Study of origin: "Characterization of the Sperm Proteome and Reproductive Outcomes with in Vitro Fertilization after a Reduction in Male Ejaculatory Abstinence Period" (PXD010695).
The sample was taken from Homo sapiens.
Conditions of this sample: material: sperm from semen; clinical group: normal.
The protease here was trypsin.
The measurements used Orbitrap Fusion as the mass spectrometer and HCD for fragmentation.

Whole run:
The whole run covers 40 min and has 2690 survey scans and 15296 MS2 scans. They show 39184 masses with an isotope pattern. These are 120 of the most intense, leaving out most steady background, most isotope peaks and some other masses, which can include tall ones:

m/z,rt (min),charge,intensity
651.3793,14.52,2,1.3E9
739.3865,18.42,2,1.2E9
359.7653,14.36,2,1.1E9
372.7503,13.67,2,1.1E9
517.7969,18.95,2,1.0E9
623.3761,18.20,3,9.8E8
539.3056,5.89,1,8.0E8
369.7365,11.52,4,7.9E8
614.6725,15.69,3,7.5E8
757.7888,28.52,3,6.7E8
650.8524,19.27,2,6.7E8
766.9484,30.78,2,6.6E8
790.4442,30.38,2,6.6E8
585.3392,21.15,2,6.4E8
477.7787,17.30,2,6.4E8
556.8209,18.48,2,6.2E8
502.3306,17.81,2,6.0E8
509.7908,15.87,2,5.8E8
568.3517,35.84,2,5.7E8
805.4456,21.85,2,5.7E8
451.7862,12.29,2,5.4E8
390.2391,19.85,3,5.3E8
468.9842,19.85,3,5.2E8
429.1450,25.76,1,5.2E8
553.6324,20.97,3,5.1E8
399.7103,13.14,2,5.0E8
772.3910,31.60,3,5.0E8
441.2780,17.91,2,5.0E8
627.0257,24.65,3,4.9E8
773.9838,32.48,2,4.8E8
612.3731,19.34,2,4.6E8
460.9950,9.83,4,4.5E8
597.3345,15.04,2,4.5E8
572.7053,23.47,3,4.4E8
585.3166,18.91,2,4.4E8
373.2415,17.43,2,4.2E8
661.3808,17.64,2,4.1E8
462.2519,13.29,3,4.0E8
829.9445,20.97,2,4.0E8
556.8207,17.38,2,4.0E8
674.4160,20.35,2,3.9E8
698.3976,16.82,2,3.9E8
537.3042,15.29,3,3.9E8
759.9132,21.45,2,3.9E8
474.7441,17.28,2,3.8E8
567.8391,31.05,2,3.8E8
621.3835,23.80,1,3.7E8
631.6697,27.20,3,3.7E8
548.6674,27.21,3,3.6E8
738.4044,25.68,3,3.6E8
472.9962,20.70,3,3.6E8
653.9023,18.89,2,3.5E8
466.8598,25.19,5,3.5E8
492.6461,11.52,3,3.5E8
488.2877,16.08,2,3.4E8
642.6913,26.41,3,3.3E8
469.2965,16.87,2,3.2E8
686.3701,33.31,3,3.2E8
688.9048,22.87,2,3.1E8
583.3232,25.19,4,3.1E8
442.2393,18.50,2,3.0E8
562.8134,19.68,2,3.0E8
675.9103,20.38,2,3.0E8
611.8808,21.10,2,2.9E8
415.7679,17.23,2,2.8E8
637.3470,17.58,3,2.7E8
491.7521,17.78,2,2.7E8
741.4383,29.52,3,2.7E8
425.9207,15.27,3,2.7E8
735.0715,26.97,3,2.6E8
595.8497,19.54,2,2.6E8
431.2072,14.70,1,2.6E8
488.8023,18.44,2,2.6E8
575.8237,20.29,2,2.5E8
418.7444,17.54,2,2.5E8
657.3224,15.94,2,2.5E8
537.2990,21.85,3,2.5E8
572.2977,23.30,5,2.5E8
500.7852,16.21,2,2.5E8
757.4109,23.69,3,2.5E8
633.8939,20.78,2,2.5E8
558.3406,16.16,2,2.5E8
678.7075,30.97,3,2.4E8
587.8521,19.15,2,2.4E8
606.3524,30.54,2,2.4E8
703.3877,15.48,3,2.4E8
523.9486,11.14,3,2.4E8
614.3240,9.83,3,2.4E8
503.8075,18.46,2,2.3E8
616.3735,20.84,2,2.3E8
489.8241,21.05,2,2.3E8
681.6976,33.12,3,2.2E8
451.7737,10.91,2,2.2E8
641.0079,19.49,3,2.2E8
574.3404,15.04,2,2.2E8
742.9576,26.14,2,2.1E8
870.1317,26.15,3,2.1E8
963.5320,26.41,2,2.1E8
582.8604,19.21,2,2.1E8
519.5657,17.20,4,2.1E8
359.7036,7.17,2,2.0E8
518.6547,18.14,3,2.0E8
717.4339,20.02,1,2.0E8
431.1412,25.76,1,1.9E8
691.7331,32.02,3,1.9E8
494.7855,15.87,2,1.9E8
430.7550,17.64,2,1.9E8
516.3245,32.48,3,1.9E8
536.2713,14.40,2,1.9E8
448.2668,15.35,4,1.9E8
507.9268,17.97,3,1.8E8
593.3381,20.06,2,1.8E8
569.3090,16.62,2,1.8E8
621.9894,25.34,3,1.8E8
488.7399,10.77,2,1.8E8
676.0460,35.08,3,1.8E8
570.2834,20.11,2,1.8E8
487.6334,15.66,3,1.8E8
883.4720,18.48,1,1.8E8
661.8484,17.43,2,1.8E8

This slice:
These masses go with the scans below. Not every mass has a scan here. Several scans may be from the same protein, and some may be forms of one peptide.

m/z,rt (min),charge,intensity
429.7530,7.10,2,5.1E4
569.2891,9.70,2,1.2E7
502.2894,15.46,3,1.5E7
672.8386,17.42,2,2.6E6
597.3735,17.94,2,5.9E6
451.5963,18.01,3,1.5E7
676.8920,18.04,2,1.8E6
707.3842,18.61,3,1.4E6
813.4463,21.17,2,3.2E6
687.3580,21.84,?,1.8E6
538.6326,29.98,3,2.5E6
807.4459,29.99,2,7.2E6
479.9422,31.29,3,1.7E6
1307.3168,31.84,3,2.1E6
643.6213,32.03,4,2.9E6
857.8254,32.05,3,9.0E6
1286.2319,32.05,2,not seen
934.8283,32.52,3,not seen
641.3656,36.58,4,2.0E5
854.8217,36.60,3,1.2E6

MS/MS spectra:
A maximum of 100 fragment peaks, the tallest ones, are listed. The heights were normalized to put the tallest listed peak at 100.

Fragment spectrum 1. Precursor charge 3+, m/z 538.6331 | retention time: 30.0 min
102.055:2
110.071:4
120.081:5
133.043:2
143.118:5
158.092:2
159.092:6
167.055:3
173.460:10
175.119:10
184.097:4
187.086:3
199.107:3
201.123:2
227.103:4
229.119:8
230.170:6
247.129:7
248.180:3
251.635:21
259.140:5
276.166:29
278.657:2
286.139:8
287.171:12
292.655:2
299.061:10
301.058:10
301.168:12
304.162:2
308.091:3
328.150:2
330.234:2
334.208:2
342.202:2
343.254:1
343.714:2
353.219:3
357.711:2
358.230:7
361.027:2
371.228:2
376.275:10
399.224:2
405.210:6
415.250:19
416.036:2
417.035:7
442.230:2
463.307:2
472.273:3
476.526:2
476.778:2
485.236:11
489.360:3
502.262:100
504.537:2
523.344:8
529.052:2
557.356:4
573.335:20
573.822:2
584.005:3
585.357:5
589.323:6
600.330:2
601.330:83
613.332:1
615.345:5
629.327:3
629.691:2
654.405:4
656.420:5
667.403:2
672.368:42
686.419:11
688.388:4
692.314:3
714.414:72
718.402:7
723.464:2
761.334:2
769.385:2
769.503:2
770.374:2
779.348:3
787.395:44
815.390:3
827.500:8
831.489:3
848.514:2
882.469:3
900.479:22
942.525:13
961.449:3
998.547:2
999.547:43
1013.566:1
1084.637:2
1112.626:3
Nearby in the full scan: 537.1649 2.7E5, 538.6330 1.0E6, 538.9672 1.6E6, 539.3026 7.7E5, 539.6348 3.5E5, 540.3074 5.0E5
Proposed peptide: [TMT6plex]-QGWILDGIPETR - 99%
Peak annotations: 102.055 [imm. E], 158.092 [y1-NH3+], 159.092 [imm. W], 175.119 [y1+], 199.107 [internal PE-CO], 201.123 [internal LD-CO], 227.103 [internal PE], 229.119 [internal LD], 230.170 [tag ion], 251.635 [y4++], 259.140 [y2-NH3+], 276.166 [y2+], 286.139 [internal LDG], 328.150 [internal PET], 330.234 [a1+], 342.202 [internal ILD], 358.230 [b1+], 399.224 [internal ILDG], 405.210 [y3+], 415.250 [b2+], 442.230 [y8-NH3++], 485.236 [y4-NH3+], 502.262 [y4+], 573.335 [a3+], 600.330 [y10++], 601.330 [b3+], 615.345 [y5+], 672.368 [y6+], 686.419 [a4+], 714.414 [b4+], 769.385 [y7-H2O+], 770.374 [y7-NH3+], 787.395 [y7+], 827.500 [b5+], 882.469 [y8-H2O+], 900.479 [y8+], 942.525 [b6+], 999.547 [b7+], 1013.566 [y9+], 1084.637 [a8+], 1112.626 [b8+]

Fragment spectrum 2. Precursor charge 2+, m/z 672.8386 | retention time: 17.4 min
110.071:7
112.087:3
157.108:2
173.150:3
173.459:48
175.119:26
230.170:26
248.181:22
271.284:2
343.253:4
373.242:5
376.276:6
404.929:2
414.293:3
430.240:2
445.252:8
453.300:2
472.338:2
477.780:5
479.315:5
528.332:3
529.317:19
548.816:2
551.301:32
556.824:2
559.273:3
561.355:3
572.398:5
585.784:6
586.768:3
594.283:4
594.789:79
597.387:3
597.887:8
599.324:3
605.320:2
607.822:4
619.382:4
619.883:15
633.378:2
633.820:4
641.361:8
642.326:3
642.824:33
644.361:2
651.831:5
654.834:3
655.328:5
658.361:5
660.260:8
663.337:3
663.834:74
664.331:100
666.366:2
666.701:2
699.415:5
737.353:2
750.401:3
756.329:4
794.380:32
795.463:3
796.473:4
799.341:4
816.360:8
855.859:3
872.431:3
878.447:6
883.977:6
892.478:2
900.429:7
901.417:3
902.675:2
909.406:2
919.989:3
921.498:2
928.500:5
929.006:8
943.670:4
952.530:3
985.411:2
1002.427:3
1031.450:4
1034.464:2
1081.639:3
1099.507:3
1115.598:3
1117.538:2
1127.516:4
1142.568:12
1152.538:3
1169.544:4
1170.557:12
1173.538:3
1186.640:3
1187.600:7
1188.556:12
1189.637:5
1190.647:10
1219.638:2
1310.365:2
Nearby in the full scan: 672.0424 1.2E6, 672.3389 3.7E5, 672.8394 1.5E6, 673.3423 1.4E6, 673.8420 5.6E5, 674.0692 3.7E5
Proposed peptide: [TMT6plex]-IADGYEQAAR plus a sodium ion in place of a proton (+21.982 Da), site not determined - 90%
Peak annotations: 112.087 [imm. R-NH3], 157.108 [y1-H2O+], 175.119 [y1+], 230.170 [tag ion], 343.253 [b1+], 414.293 [b2+], 445.252 [y4+], 551.301 [b3+], 663.834 [prec-H2O++], 664.331 [prec-NH3++], 737.353 [y6+], 794.380 [y7+], 872.431 [a6+], 900.429 [b6+], 1002.427 [y9+], 1142.568 [a9+], 1152.538 [b9-H2O+], 1170.557 [b9+]

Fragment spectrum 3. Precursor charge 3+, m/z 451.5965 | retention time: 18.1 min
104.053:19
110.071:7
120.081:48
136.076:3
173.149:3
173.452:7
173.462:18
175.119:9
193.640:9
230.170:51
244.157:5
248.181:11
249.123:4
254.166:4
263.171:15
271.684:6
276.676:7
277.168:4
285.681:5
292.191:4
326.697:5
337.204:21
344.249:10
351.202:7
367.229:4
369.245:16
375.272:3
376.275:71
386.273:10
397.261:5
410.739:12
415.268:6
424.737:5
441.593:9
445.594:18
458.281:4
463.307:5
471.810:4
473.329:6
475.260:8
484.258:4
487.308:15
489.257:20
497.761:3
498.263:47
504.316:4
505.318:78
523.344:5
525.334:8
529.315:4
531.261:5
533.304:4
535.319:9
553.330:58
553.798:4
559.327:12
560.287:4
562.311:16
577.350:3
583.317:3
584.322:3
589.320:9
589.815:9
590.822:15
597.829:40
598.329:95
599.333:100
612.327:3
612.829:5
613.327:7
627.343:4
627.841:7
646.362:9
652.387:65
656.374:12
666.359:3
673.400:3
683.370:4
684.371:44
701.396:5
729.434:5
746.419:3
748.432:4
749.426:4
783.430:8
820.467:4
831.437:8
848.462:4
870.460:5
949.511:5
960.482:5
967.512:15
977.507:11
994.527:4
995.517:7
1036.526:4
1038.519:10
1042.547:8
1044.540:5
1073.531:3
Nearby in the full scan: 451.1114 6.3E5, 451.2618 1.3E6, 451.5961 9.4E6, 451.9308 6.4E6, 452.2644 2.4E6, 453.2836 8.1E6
Proposed peptide: [TMT6plex]-RPSMFEK[TMT6plex] - 99%
Peak annotations: 104.053 [imm. M], 120.081 [imm. F], 193.640 [b1++], 230.170 [tag ion], 244.157 [y2-H2O++], 276.676 [b3-H2O++], 277.168 [b3-NH3++], 285.681 [b3++], 326.697 [y3++], 351.202 [b4++], 376.275 [y1+], 386.273 [b1+], 424.737 [b5++], 445.594 [prec-H2O+++], 475.260 [y6-H2O++], 484.258 [y6++], 487.308 [y2-H2O+], 489.257 [b6++], 505.318 [y2+], 553.330 [b3-NH3+], 652.387 [y3+], 673.400 [a4+], 684.371 [b4-NH3+], 701.396 [b4+], 783.430 [y4+], 820.467 [a5+], 831.437 [b5-NH3+], 848.462 [b5+], 870.460 [y5+], 949.511 [a6+], 960.482 [b6-NH3+], 967.512 [y6+], 977.507 [b6+]

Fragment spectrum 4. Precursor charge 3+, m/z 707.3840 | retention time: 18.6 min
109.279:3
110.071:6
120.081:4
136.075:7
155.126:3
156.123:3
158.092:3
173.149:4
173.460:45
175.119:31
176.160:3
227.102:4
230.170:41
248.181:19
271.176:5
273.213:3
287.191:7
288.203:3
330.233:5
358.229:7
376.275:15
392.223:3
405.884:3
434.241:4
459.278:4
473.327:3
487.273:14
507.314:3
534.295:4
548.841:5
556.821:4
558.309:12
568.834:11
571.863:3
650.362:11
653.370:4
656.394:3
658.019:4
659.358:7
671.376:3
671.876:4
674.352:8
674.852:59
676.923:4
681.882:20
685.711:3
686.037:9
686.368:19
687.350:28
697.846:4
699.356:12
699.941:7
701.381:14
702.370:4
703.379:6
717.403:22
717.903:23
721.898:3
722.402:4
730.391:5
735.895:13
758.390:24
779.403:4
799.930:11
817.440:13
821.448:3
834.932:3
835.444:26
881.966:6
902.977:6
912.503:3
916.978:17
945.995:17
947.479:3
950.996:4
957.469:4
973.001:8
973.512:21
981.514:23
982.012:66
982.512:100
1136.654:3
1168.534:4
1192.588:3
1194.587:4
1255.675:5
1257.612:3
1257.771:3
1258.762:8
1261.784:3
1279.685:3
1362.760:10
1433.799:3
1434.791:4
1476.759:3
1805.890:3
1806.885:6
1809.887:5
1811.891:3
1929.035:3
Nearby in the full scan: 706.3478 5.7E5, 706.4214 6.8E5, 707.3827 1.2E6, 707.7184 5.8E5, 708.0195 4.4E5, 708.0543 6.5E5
Proposed peptide: [TMT6plex]-GAEAEAPEK[TMT6plex]EQAYLR - 99%
Peak annotations: 136.075 [imm. Y], 158.092 [y1-NH3+], 175.119 [y1+], 230.170 [tag ion], 271.176 [y2-NH3+], 287.191 [b1+], 288.203 [y2+], 330.233 [a2+], 358.229 [b2+], 434.241 [y3-NH3+], 459.278 [a3+], 487.273 [b3+], 558.309 [b4+], 568.834 [y7++], 650.362 [y5+], 659.358 [a5+], 671.376 [b9++], 671.876 [b9++ isotope], 681.882 [y9++], 687.350 [b5+], 701.381 [prec-H2O+++], 717.403 [y10++], 717.903 [y10++ isotope], 730.391 [a6+], 735.895 [b10++], 758.390 [b6+], 779.403 [y6+], 799.930 [b11++], 817.440 [y12++], 835.444 [b12++], 881.966 [y13++], 912.503 [internal PEK[TMT6plex]EQA], 916.978 [b13++], 973.512 [b14++], 1136.654 [y7+], 1362.760 [y9+], 1433.799 [y10+], 1434.791 [y10+ isotope]

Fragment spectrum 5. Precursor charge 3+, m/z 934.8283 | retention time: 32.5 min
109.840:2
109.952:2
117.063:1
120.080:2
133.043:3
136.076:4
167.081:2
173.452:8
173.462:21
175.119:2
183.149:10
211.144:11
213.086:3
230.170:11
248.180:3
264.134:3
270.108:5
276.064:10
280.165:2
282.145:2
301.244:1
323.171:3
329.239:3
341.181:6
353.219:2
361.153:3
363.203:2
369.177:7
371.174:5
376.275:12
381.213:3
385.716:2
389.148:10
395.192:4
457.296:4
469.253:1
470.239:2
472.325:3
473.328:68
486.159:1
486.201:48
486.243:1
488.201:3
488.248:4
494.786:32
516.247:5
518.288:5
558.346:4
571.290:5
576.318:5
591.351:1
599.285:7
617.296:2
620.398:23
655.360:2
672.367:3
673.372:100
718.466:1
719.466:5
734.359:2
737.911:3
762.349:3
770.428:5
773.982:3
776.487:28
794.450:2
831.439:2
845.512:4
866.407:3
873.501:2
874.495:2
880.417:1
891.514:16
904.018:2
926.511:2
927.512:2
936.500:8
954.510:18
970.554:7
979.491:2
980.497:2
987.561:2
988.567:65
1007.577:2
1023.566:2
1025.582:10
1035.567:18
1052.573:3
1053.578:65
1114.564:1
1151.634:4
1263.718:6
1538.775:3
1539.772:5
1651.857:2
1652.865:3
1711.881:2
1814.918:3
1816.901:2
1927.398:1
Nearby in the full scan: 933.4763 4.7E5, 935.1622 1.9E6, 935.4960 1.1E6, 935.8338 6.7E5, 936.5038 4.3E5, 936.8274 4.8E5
Proposed peptide: no peptide assigned

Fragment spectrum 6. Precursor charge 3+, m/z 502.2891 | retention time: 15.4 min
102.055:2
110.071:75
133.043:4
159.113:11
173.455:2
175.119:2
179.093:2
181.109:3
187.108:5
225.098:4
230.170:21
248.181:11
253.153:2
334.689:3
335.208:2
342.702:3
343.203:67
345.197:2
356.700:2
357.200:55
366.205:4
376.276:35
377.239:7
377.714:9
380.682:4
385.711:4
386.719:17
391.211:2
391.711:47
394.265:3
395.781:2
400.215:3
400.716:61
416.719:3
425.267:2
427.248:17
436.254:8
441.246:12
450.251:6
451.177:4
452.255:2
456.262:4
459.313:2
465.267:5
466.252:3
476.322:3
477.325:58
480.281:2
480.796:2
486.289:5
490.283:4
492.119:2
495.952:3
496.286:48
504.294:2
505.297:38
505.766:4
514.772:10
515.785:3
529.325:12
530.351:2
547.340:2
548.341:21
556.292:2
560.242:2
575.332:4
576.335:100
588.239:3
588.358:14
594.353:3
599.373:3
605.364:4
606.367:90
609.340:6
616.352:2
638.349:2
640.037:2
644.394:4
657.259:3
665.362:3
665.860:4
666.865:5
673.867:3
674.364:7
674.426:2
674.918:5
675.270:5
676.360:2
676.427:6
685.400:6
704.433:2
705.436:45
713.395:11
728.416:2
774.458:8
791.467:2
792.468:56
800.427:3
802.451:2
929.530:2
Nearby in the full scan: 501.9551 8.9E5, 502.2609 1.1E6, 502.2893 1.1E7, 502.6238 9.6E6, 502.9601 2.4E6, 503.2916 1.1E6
Proposed peptide: [TMT6plex]-FQAHSVETK[TMT6plex] - 99%
Peak annotations: 102.055 [imm. E], 110.071 [imm. H], 159.113 [internal SV-CO], 187.108 [internal SV], 225.098 [internal HS], 230.170 [tag ion], 357.200 [b4++], 376.276 [y1+], 377.239 [b1+], 391.711 [b5-H2O++], 400.716 [b5++], 441.246 [b6-H2O++], 450.251 [b6++], 456.262 [y6-H2O++], 459.313 [y2-H2O+], 465.267 [y6++], 477.325 [y2+], 496.286 [prec-H2O+++], 505.297 [b2+], 505.766 [b7-H2O++], 514.772 [b7++], 548.341 [a3+], 556.292 [b8-H2O++], 576.335 [b3+], 588.358 [y3-H2O+], 606.367 [y3+], 685.400 [a4+], 705.436 [y4+], 713.395 [b4+], 774.458 [y5-H2O+], 792.468 [y5+], 800.427 [b5+], 929.530 [y6+]

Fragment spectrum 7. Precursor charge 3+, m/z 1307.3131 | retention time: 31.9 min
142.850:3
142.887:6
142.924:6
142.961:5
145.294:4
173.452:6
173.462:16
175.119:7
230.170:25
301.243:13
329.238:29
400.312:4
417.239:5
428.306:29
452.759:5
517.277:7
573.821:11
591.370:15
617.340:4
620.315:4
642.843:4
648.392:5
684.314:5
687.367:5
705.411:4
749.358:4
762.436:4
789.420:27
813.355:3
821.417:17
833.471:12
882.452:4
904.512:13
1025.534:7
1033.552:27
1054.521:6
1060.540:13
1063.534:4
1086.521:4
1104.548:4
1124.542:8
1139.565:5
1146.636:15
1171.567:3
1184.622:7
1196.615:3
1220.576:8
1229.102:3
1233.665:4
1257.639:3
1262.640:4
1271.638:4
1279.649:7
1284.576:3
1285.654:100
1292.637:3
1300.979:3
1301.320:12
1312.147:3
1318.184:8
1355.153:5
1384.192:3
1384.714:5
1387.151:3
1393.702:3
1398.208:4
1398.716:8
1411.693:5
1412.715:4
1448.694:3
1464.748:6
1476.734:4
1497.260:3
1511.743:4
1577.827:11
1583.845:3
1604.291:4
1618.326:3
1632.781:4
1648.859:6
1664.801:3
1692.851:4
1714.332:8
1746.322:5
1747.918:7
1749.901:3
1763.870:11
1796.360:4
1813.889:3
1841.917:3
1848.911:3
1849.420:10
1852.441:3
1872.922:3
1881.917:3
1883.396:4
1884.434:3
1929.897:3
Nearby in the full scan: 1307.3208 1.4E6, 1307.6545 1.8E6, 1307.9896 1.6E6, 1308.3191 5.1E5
Proposed peptide: [TMT6plex]-VVYGGGAAEISC[Carbamidomethyl]ALAVSQEADK[TMT6plex]C[Carbamidomethyl]PTLEQYAM[Oxidation]R isolated at M+1 - 99%
Peak annotations: 175.119 [y1+], 230.170 [tag ion], 301.243 [a1+], 329.238 [b1+], 400.312 [a2+], 428.306 [b2+], 591.370 [b3+], 620.315 [y5-CH4SO+], 648.392 [b4+], 684.314 [y5+], 705.411 [b5+], 749.358 [y6-CH4SO+], 762.436 [b6+], 789.420 [y11-CH4SO++], 813.355 [y6+], 821.417 [y11++], 833.471 [b7+], 904.512 [b8+], 1033.552 [b9+], 1054.521 [y16-CH4SO++], 1060.540 [y9-CH4SO+], 1086.521 [y16++], 1124.542 [y9+], 1139.565 [y18-CH4SO++], 1146.636 [b10+], 1171.567 [y18++], 1220.576 [y10-CH4SO+], 1233.665 [b11+], 1284.576 [y10+], 1285.654 [prec-CH4SO+++], 1300.979 [prec-H2O+++], 1301.320 [prec-NH3+++], 1318.184 [b22++], 1387.151 [y22++], 1393.702 [b12+], 1398.208 [b23++], 1398.716 [b23++ isotope], 1464.748 [b13+], 1497.260 [b25++], 1577.827 [b14+], 1618.326 [b27++], 1648.859 [b15+], 1664.801 [y29++], 1692.851 [y12-CH4SO+], 1714.332 [y30-CH4SO++], 1746.322 [y30++], 1747.918 [b16+], 1763.870 [b29++], 1872.922 [b31++]

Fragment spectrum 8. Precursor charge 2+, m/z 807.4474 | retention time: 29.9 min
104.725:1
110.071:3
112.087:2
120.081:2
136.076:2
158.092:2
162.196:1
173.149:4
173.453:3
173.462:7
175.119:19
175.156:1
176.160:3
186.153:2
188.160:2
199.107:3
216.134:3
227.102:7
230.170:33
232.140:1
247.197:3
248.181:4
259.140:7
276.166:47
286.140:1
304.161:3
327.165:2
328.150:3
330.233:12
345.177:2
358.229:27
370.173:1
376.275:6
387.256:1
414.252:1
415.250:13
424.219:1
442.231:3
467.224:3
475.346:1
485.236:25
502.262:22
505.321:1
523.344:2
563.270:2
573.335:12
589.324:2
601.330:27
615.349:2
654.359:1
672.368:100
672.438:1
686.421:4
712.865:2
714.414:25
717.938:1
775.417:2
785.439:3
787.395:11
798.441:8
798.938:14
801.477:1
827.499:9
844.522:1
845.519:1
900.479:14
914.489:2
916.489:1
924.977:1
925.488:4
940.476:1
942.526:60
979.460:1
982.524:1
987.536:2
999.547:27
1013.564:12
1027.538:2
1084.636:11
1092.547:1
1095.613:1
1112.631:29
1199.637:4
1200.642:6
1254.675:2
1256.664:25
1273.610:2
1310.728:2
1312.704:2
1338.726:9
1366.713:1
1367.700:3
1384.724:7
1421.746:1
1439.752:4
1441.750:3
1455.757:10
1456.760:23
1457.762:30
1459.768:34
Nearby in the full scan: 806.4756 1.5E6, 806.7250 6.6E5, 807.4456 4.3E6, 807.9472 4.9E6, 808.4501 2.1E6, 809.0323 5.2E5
Same neutral mass as scan 1, at another charge and at about the same time. Recurring here: scan 1's y1+, y2+, y4+, y5+, y6+, y7+, y8+ and y9+.
Proposed peptide: [TMT6plex]-QGWILDGIPETR - 99%
Peak annotations: 112.087 [imm. R-NH3], 158.092 [y1-NH3+], 175.119 [y1+], 199.107 [internal PE-CO], 227.102 [internal PE], 230.170 [tag ion], 259.140 [y2-NH3+], 276.166 [y2+], 286.140 [internal LDG], 328.150 [internal PET], 330.233 [a1+], 358.229 [b1+], 387.256 [a2+], 415.250 [b2+], 442.231 [y8-NH3++], 485.236 [y4-NH3+], 502.262 [y4+], 573.335 [a3+], 601.330 [b3+], 615.349 [y5+], 654.359 [y6-H2O+], 672.368 [y6+], 686.421 [a4+], 714.414 [b4+], 787.395 [y7+], 798.441 [prec-H2O++], 798.938 [prec-NH3++], 827.499 [b5+], 900.479 [y8+], 942.526 [b6+], 982.524 [b7-NH3+], 999.547 [b7+], 1013.564 [y9+], 1084.636 [a8+], 1095.613 [b8-NH3+], 1112.631 [b8+], 1199.637 [y10+], 1200.642 [y10+ isotope], 1256.664 [y11+], 1310.728 [a10+], 1338.726 [b10+]

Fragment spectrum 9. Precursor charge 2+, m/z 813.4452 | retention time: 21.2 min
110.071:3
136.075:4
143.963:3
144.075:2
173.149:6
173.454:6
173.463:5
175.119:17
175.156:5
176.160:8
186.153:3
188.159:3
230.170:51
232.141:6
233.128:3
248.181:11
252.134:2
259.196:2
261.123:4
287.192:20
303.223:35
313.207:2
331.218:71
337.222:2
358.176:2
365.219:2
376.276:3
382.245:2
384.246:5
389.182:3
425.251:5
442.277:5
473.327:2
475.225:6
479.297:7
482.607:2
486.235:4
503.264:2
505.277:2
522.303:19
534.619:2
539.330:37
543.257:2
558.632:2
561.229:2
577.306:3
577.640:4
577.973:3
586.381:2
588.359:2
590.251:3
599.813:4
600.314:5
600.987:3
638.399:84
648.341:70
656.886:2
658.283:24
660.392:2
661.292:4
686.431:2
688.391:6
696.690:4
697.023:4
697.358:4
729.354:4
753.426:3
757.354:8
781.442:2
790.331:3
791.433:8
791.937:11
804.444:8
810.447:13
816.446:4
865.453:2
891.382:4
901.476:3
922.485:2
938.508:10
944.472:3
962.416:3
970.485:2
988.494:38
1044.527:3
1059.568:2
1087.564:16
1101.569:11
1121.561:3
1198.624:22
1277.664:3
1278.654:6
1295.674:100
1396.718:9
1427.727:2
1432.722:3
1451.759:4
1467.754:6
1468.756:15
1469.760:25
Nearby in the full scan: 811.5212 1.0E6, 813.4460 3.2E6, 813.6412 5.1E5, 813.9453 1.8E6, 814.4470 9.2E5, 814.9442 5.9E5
Proposed peptide: [TMT6plex]-TPPYQGDVPPGIR - 99%
Peak annotations: 136.075 [imm. Y], 175.119 [y1+], 230.170 [tag ion], 233.128 [internal PY-CO], 252.134 [internal PPG], 261.123 [internal PY], 303.223 [a1+], 331.218 [b1+], 358.176 [internal PPY], 365.219 [internal PPGI], 389.182 [internal PYQ], 425.251 [y4-NH3+], 442.277 [y4+], 486.235 [internal PPYQ], 522.303 [y5-NH3+], 539.330 [y5+], 543.257 [internal PPYQG], 561.229 [internal PYQGD], 599.813 [y11++], 600.314 [y11++ isotope], 638.399 [y6+], 648.341 [y12++], 658.283 [internal PPYQGD], 660.392 [a4+], 688.391 [b4+], 753.426 [y7+], 804.444 [prec-H2O++], 810.447 [y8+], 816.446 [b5+], 938.508 [y9+], 970.485 [b7-H2O+], 988.494 [b7+], 1059.568 [a8+], 1087.564 [b8+], 1101.569 [y10+], 1198.624 [y11+], 1277.664 [y12-H2O+], 1278.654 [y12-NH3+], 1295.674 [y12+]

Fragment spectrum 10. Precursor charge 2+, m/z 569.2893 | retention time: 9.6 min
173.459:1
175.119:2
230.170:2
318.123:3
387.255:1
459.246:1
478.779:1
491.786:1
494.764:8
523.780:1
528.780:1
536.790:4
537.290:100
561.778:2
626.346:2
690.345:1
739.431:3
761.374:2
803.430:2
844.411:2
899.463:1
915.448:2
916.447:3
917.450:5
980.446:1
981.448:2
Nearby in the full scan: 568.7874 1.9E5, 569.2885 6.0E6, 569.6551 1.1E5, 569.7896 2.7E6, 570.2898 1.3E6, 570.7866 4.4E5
Proposed peptide: [TMT6plex]-M[Oxidation]QQGIC[Carbamidomethyl]R - 85%
Peak annotations: 175.119 [y1+], 230.170 [tag ion], 318.123 [y2-NH3+], 537.290 [prec-CH4SO++], 626.346 [b4-CH4SO+], 690.345 [b4+], 739.431 [b5-CH4SO+], 761.374 [y6+], 803.430 [b5+], 899.463 [b6-CH4SO+]

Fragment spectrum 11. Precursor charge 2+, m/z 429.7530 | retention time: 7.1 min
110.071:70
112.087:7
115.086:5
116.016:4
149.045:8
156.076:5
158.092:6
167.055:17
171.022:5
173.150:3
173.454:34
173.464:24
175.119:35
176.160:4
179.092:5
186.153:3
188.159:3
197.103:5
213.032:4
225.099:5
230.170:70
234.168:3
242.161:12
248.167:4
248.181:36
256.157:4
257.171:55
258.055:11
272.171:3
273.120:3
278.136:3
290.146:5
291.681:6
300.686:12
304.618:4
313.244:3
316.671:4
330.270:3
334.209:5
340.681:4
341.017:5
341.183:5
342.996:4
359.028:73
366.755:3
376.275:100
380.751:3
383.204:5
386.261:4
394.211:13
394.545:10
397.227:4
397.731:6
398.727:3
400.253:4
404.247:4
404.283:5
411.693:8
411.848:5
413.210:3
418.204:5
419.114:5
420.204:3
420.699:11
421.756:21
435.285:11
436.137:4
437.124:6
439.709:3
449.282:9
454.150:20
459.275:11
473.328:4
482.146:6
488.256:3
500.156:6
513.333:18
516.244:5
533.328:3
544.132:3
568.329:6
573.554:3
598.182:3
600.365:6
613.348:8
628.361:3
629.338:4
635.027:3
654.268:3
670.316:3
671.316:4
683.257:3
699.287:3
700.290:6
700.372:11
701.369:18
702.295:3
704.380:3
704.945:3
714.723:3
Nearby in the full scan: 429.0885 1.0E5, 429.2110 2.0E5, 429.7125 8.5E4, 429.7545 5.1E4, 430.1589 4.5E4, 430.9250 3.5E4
Proposed peptide: unknown

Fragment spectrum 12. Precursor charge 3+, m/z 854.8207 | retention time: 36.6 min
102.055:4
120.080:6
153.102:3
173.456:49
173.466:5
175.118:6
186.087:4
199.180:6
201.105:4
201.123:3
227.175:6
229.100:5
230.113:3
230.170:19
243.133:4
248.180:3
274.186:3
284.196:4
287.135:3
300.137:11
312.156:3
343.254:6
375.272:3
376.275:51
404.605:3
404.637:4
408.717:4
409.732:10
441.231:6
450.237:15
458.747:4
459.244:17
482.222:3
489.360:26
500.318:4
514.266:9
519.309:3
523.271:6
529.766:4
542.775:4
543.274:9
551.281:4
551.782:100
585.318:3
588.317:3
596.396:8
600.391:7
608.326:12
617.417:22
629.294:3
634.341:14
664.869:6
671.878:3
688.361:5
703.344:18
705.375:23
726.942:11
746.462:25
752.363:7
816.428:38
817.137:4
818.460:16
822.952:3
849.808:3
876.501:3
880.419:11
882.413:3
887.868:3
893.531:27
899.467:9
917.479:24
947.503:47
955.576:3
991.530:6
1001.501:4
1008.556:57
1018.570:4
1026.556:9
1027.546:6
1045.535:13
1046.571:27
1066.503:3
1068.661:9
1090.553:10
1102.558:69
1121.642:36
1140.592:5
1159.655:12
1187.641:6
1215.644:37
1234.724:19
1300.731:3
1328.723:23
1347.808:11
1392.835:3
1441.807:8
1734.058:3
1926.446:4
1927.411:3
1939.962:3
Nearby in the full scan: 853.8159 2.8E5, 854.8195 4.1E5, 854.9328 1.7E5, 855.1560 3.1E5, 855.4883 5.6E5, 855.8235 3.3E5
Proposed peptide: [TMT6plex]-TQEDLTQGLLLIDFEQLK[TMT6plex] - 99%
Peak annotations: 102.055 [imm. E], 120.080 [imm. F], 186.087 [internal QG], 199.180 [internal LL-CO], 227.175 [internal LL], 230.113 [internal TQ], 230.170 [tag ion], 284.196 [internal GLL], 287.135 [internal TQG], 376.275 [y1+], 489.360 [y2+], 588.317 [b3+], 600.391 [y3-NH3+], 617.417 [y3+], 703.344 [b4+], 746.462 [y4+], 816.428 [b5+], 876.501 [y5-NH3+], 893.531 [y5+], 899.467 [b6-H2O+], 917.479 [b6+], 991.530 [y6-NH3+], 1008.556 [y6+], 1045.535 [b7+], 1102.558 [b8+], 1121.642 [y7+], 1187.641 [a9+], 1215.644 [b9+], 1234.724 [y8+], 1300.731 [a10+], 1328.723 [b10+], 1347.808 [y9+], 1441.807 [b11+]

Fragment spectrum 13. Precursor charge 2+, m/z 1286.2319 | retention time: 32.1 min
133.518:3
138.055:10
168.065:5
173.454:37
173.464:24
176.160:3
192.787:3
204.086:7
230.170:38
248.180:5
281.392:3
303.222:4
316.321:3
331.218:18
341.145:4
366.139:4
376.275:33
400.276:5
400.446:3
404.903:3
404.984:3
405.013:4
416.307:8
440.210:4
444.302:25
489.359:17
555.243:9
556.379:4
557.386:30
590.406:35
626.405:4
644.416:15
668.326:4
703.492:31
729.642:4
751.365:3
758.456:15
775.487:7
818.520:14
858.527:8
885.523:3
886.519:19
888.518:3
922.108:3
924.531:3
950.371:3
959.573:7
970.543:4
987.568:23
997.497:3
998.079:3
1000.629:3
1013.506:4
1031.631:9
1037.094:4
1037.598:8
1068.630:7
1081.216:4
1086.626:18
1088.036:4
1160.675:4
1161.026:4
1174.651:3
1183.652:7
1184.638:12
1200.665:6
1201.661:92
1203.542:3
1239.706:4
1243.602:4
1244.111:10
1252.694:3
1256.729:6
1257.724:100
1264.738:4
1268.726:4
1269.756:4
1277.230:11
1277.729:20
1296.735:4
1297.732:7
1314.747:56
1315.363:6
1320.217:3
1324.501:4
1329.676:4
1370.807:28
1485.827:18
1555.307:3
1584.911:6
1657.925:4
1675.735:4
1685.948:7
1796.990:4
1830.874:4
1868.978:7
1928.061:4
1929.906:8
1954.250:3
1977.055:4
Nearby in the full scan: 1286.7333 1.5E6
Proposed peptide: [TMT6plex]-TILSNQTVDIPENVDITLK[TMT6plex] - 99%
Peak annotations: 230.170 [tag ion], 303.222 [a1+], 331.218 [b1+], 341.145 [internal PEN], 376.275 [y1+], 416.307 [a2+], 440.210 [internal PENV], 444.302 [b2+], 489.359 [y2+], 555.243 [internal PENVD], 557.386 [b3+], 590.406 [y3+], 626.405 [b4-H2O+], 644.416 [b4+], 668.326 [internal PENVDI], 703.492 [y4+], 758.456 [b5+], 818.520 [y5+], 858.527 [a6+], 886.519 [b6+], 959.573 [a7+], 970.543 [b7-NH3+], 987.568 [b7+], 1031.631 [y7+], 1068.630 [b8-H2O+], 1086.626 [b8+], 1160.675 [y8+], 1183.652 [b9-H2O+], 1184.638 [b9-NH3+], 1201.661 [b9+], 1239.706 [y9-H2O+], 1257.724 [y9+], 1277.230 [prec-H2O++], 1277.729 [prec-NH3++], 1296.735 [b10-H2O+], 1314.747 [b10+], 1370.807 [y10+], 1485.827 [y11+], 1584.911 [y12+], 1685.948 [y13+], 1796.990 [y14-NH3+], 1868.978 [b15+], 1928.061 [y15+]

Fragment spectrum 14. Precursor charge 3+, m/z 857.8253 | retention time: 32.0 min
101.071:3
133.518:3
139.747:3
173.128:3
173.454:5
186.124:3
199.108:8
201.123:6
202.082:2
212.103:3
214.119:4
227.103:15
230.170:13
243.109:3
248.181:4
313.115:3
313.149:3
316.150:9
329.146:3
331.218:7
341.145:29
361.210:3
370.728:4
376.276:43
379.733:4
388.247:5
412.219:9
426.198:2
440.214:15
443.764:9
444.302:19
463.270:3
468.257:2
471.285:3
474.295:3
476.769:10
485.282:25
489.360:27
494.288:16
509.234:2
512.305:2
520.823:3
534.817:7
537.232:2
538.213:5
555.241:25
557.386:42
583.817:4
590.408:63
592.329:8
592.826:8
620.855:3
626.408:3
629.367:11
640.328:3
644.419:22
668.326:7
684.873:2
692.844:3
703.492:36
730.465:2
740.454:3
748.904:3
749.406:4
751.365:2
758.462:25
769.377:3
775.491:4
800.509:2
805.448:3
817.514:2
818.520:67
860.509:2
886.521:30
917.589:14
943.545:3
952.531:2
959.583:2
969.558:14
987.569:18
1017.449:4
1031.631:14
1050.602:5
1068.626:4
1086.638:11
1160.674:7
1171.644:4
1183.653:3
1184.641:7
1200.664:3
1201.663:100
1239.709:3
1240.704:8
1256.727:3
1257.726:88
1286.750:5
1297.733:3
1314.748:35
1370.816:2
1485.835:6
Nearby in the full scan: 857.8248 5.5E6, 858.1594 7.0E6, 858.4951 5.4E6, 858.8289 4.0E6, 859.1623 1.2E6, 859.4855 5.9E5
Same neutral mass as scan 13, at another charge and at about the same time. Shared peaks include that scan's y3+, y4+, y5+, y7+, y8+, y9+, y10+ and y11+.
Proposed peptide: [TMT6plex]-TILSNQTVDIPENVDITLK[TMT6plex] - 99%
Peak annotations: 101.071 [imm. Q], 173.128 [internal LS-CO], 186.124 [internal NV-CO], 199.108 [internal PE-CO], 201.123 [internal LS], 202.082 [internal SN], 214.119 [internal NV], 227.103 [internal PE], 230.170 [tag ion], 243.109 [internal NQ], 316.150 [internal TVD], 329.146 [internal NVD], 331.218 [b1+], 341.145 [internal PEN], 376.276 [y1+], 440.214 [internal PENV], 444.302 [b2+], 489.360 [y2+], 555.241 [internal PENVD], 557.386 [b3+], 590.408 [y3+], 620.855 [y9-NH3++], 626.408 [b4-H2O+], 629.367 [y9++], 644.419 [b4+], 668.326 [internal PENVDI], 703.492 [y4+], 730.465 [a5+], 740.454 [b5-H2O+], 758.462 [b5+], 800.509 [y5-H2O+], 818.520 [y5+], 886.521 [b6+], 917.589 [y6+], 969.558 [b7-H2O+], 987.569 [b7+], 1031.631 [y7+], 1068.626 [b8-H2O+], 1086.638 [b8+], 1160.674 [y8+], 1183.653 [b9-H2O+], 1184.641 [b9-NH3+], 1201.663 [b9+], 1239.709 [y9-H2O+], 1240.704 [y9-NH3+], 1257.726 [y9+], 1286.750 [a10+], 1297.733 [b10-NH3+], 1314.748 [b10+], 1370.816 [y10+], 1485.835 [y11+]

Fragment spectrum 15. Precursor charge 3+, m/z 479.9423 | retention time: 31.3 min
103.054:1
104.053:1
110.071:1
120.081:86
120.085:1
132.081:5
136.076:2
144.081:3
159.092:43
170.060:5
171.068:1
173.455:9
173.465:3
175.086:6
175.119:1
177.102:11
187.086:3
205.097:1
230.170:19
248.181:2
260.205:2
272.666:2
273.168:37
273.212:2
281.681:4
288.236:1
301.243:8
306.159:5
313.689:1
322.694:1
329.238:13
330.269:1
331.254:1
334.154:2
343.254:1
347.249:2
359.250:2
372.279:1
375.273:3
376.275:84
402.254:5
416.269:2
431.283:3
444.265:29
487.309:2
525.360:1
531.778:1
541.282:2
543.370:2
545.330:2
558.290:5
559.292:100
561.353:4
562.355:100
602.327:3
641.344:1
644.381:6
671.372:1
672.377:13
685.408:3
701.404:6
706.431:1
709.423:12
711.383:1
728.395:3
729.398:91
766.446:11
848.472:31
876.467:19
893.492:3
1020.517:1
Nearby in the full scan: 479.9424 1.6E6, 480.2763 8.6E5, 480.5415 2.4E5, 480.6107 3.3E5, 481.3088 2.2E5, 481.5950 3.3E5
Proposed peptide: [TMT6plex]-INTNGFWK[TMT6plex] - 50%
Peak annotations: 120.081 [imm. F], 159.092 [imm. W], 177.102 [internal GF-CO], 205.097 [internal GF], 230.170 [tag ion], 273.168 [y2-NH3++], 281.681 [y2++], 306.159 [internal FW-CO], 334.154 [internal FW], 343.254 [b1+], 359.250 [y1-NH3+], 376.275 [y1+], 545.330 [y2-NH3+], 562.355 [y2+], 709.423 [y3+], 766.446 [y4+]

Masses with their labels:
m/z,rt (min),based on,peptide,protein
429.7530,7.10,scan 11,unassigned,-
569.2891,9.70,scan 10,[TMT6plex]-M[Oxidation]QQGIC[Carbamidomethyl]R,SPAG11B (or a close relative)
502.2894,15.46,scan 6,[TMT6plex]-FQAHSVETK[TMT6plex],DYNLT2
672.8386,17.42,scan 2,"[TMT6plex]-IADGYEQAAR plus a sodium ion in place of a proton (+21.982 Da), site not determined",CCT5
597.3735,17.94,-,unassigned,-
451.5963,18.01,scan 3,[TMT6plex]-RPSMFEK[TMT6plex],DYNLT2
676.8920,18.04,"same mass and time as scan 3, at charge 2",[TMT6plex]-RPSMFEK[TMT6plex],DYNLT2
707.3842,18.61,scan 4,[TMT6plex]-GAEAEAPEK[TMT6plex]EQAYLR,CFAP184
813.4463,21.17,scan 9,[TMT6plex]-TPPYQGDVPPGIR,SPAG11B
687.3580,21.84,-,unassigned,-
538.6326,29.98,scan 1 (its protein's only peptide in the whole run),[TMT6plex]-QGWILDGIPETR,AK8 (rests on one peptide)
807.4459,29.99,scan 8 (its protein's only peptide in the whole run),[TMT6plex]-QGWILDGIPETR,AK8 (rests on one peptide)
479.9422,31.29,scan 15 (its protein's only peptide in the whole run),[TMT6plex]-INTNGFWK[TMT6plex] (only a guess),"ST3GAL6, if the peptide is right (rests on one peptide)"
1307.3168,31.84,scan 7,[TMT6plex]-VVYGGGAAEISC[Carbamidomethyl]ALAVSQEADK[TMT6plex]C[Carbamidomethyl]PTLEQYAM[Oxidation]R isolated at M+1,CCT5
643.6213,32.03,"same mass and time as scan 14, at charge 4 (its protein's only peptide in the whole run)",[TMT6plex]-TILSNQTVDIPENVDITLK[TMT6plex],RPL9 (rests on one peptide)
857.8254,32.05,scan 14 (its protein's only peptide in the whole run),[TMT6plex]-TILSNQTVDIPENVDITLK[TMT6plex],RPL9 (rests on one peptide)
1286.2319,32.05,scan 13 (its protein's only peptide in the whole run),[TMT6plex]-TILSNQTVDIPENVDITLK[TMT6plex],RPL9 (rests on one peptide)
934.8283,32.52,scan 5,unassigned,-
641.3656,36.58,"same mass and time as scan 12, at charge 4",[TMT6plex]-TQEDLTQGLLLIDFEQLK[TMT6plex],CFAP184
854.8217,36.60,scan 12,[TMT6plex]-TQEDLTQGLLLIDFEQLK[TMT6plex],CFAP184

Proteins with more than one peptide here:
- Scans 2 and 7: 2 peptides of T-complex protein 1 subunit epsilon (CCT5, P48643). These scans cover residues 133-142 and 418-449 of its 541 residues.
- Scans 3 and 6: 2 peptides of Dynein light chain Tctex-type protein 2 (DYNLT2, Q8IZS6). These scans cover residues 32-38 and 95-103 of its 198 residues.
- Scans 4 and 12: 2 peptides of Cilia- and flagella-associated protein 184 (CFAP184, Q2M329). These scans cover residues 272-286 and 395-412 of its 555 residues.
- Scans 9 and 10: 2 peptides of Isoform EP2D of Sperm-associated antigen 11B (SPAG11B, Q08648-4). These scans cover residues 67-79 and 85-91 of its 133 residues. 1 of the peptides could also come from a close relative.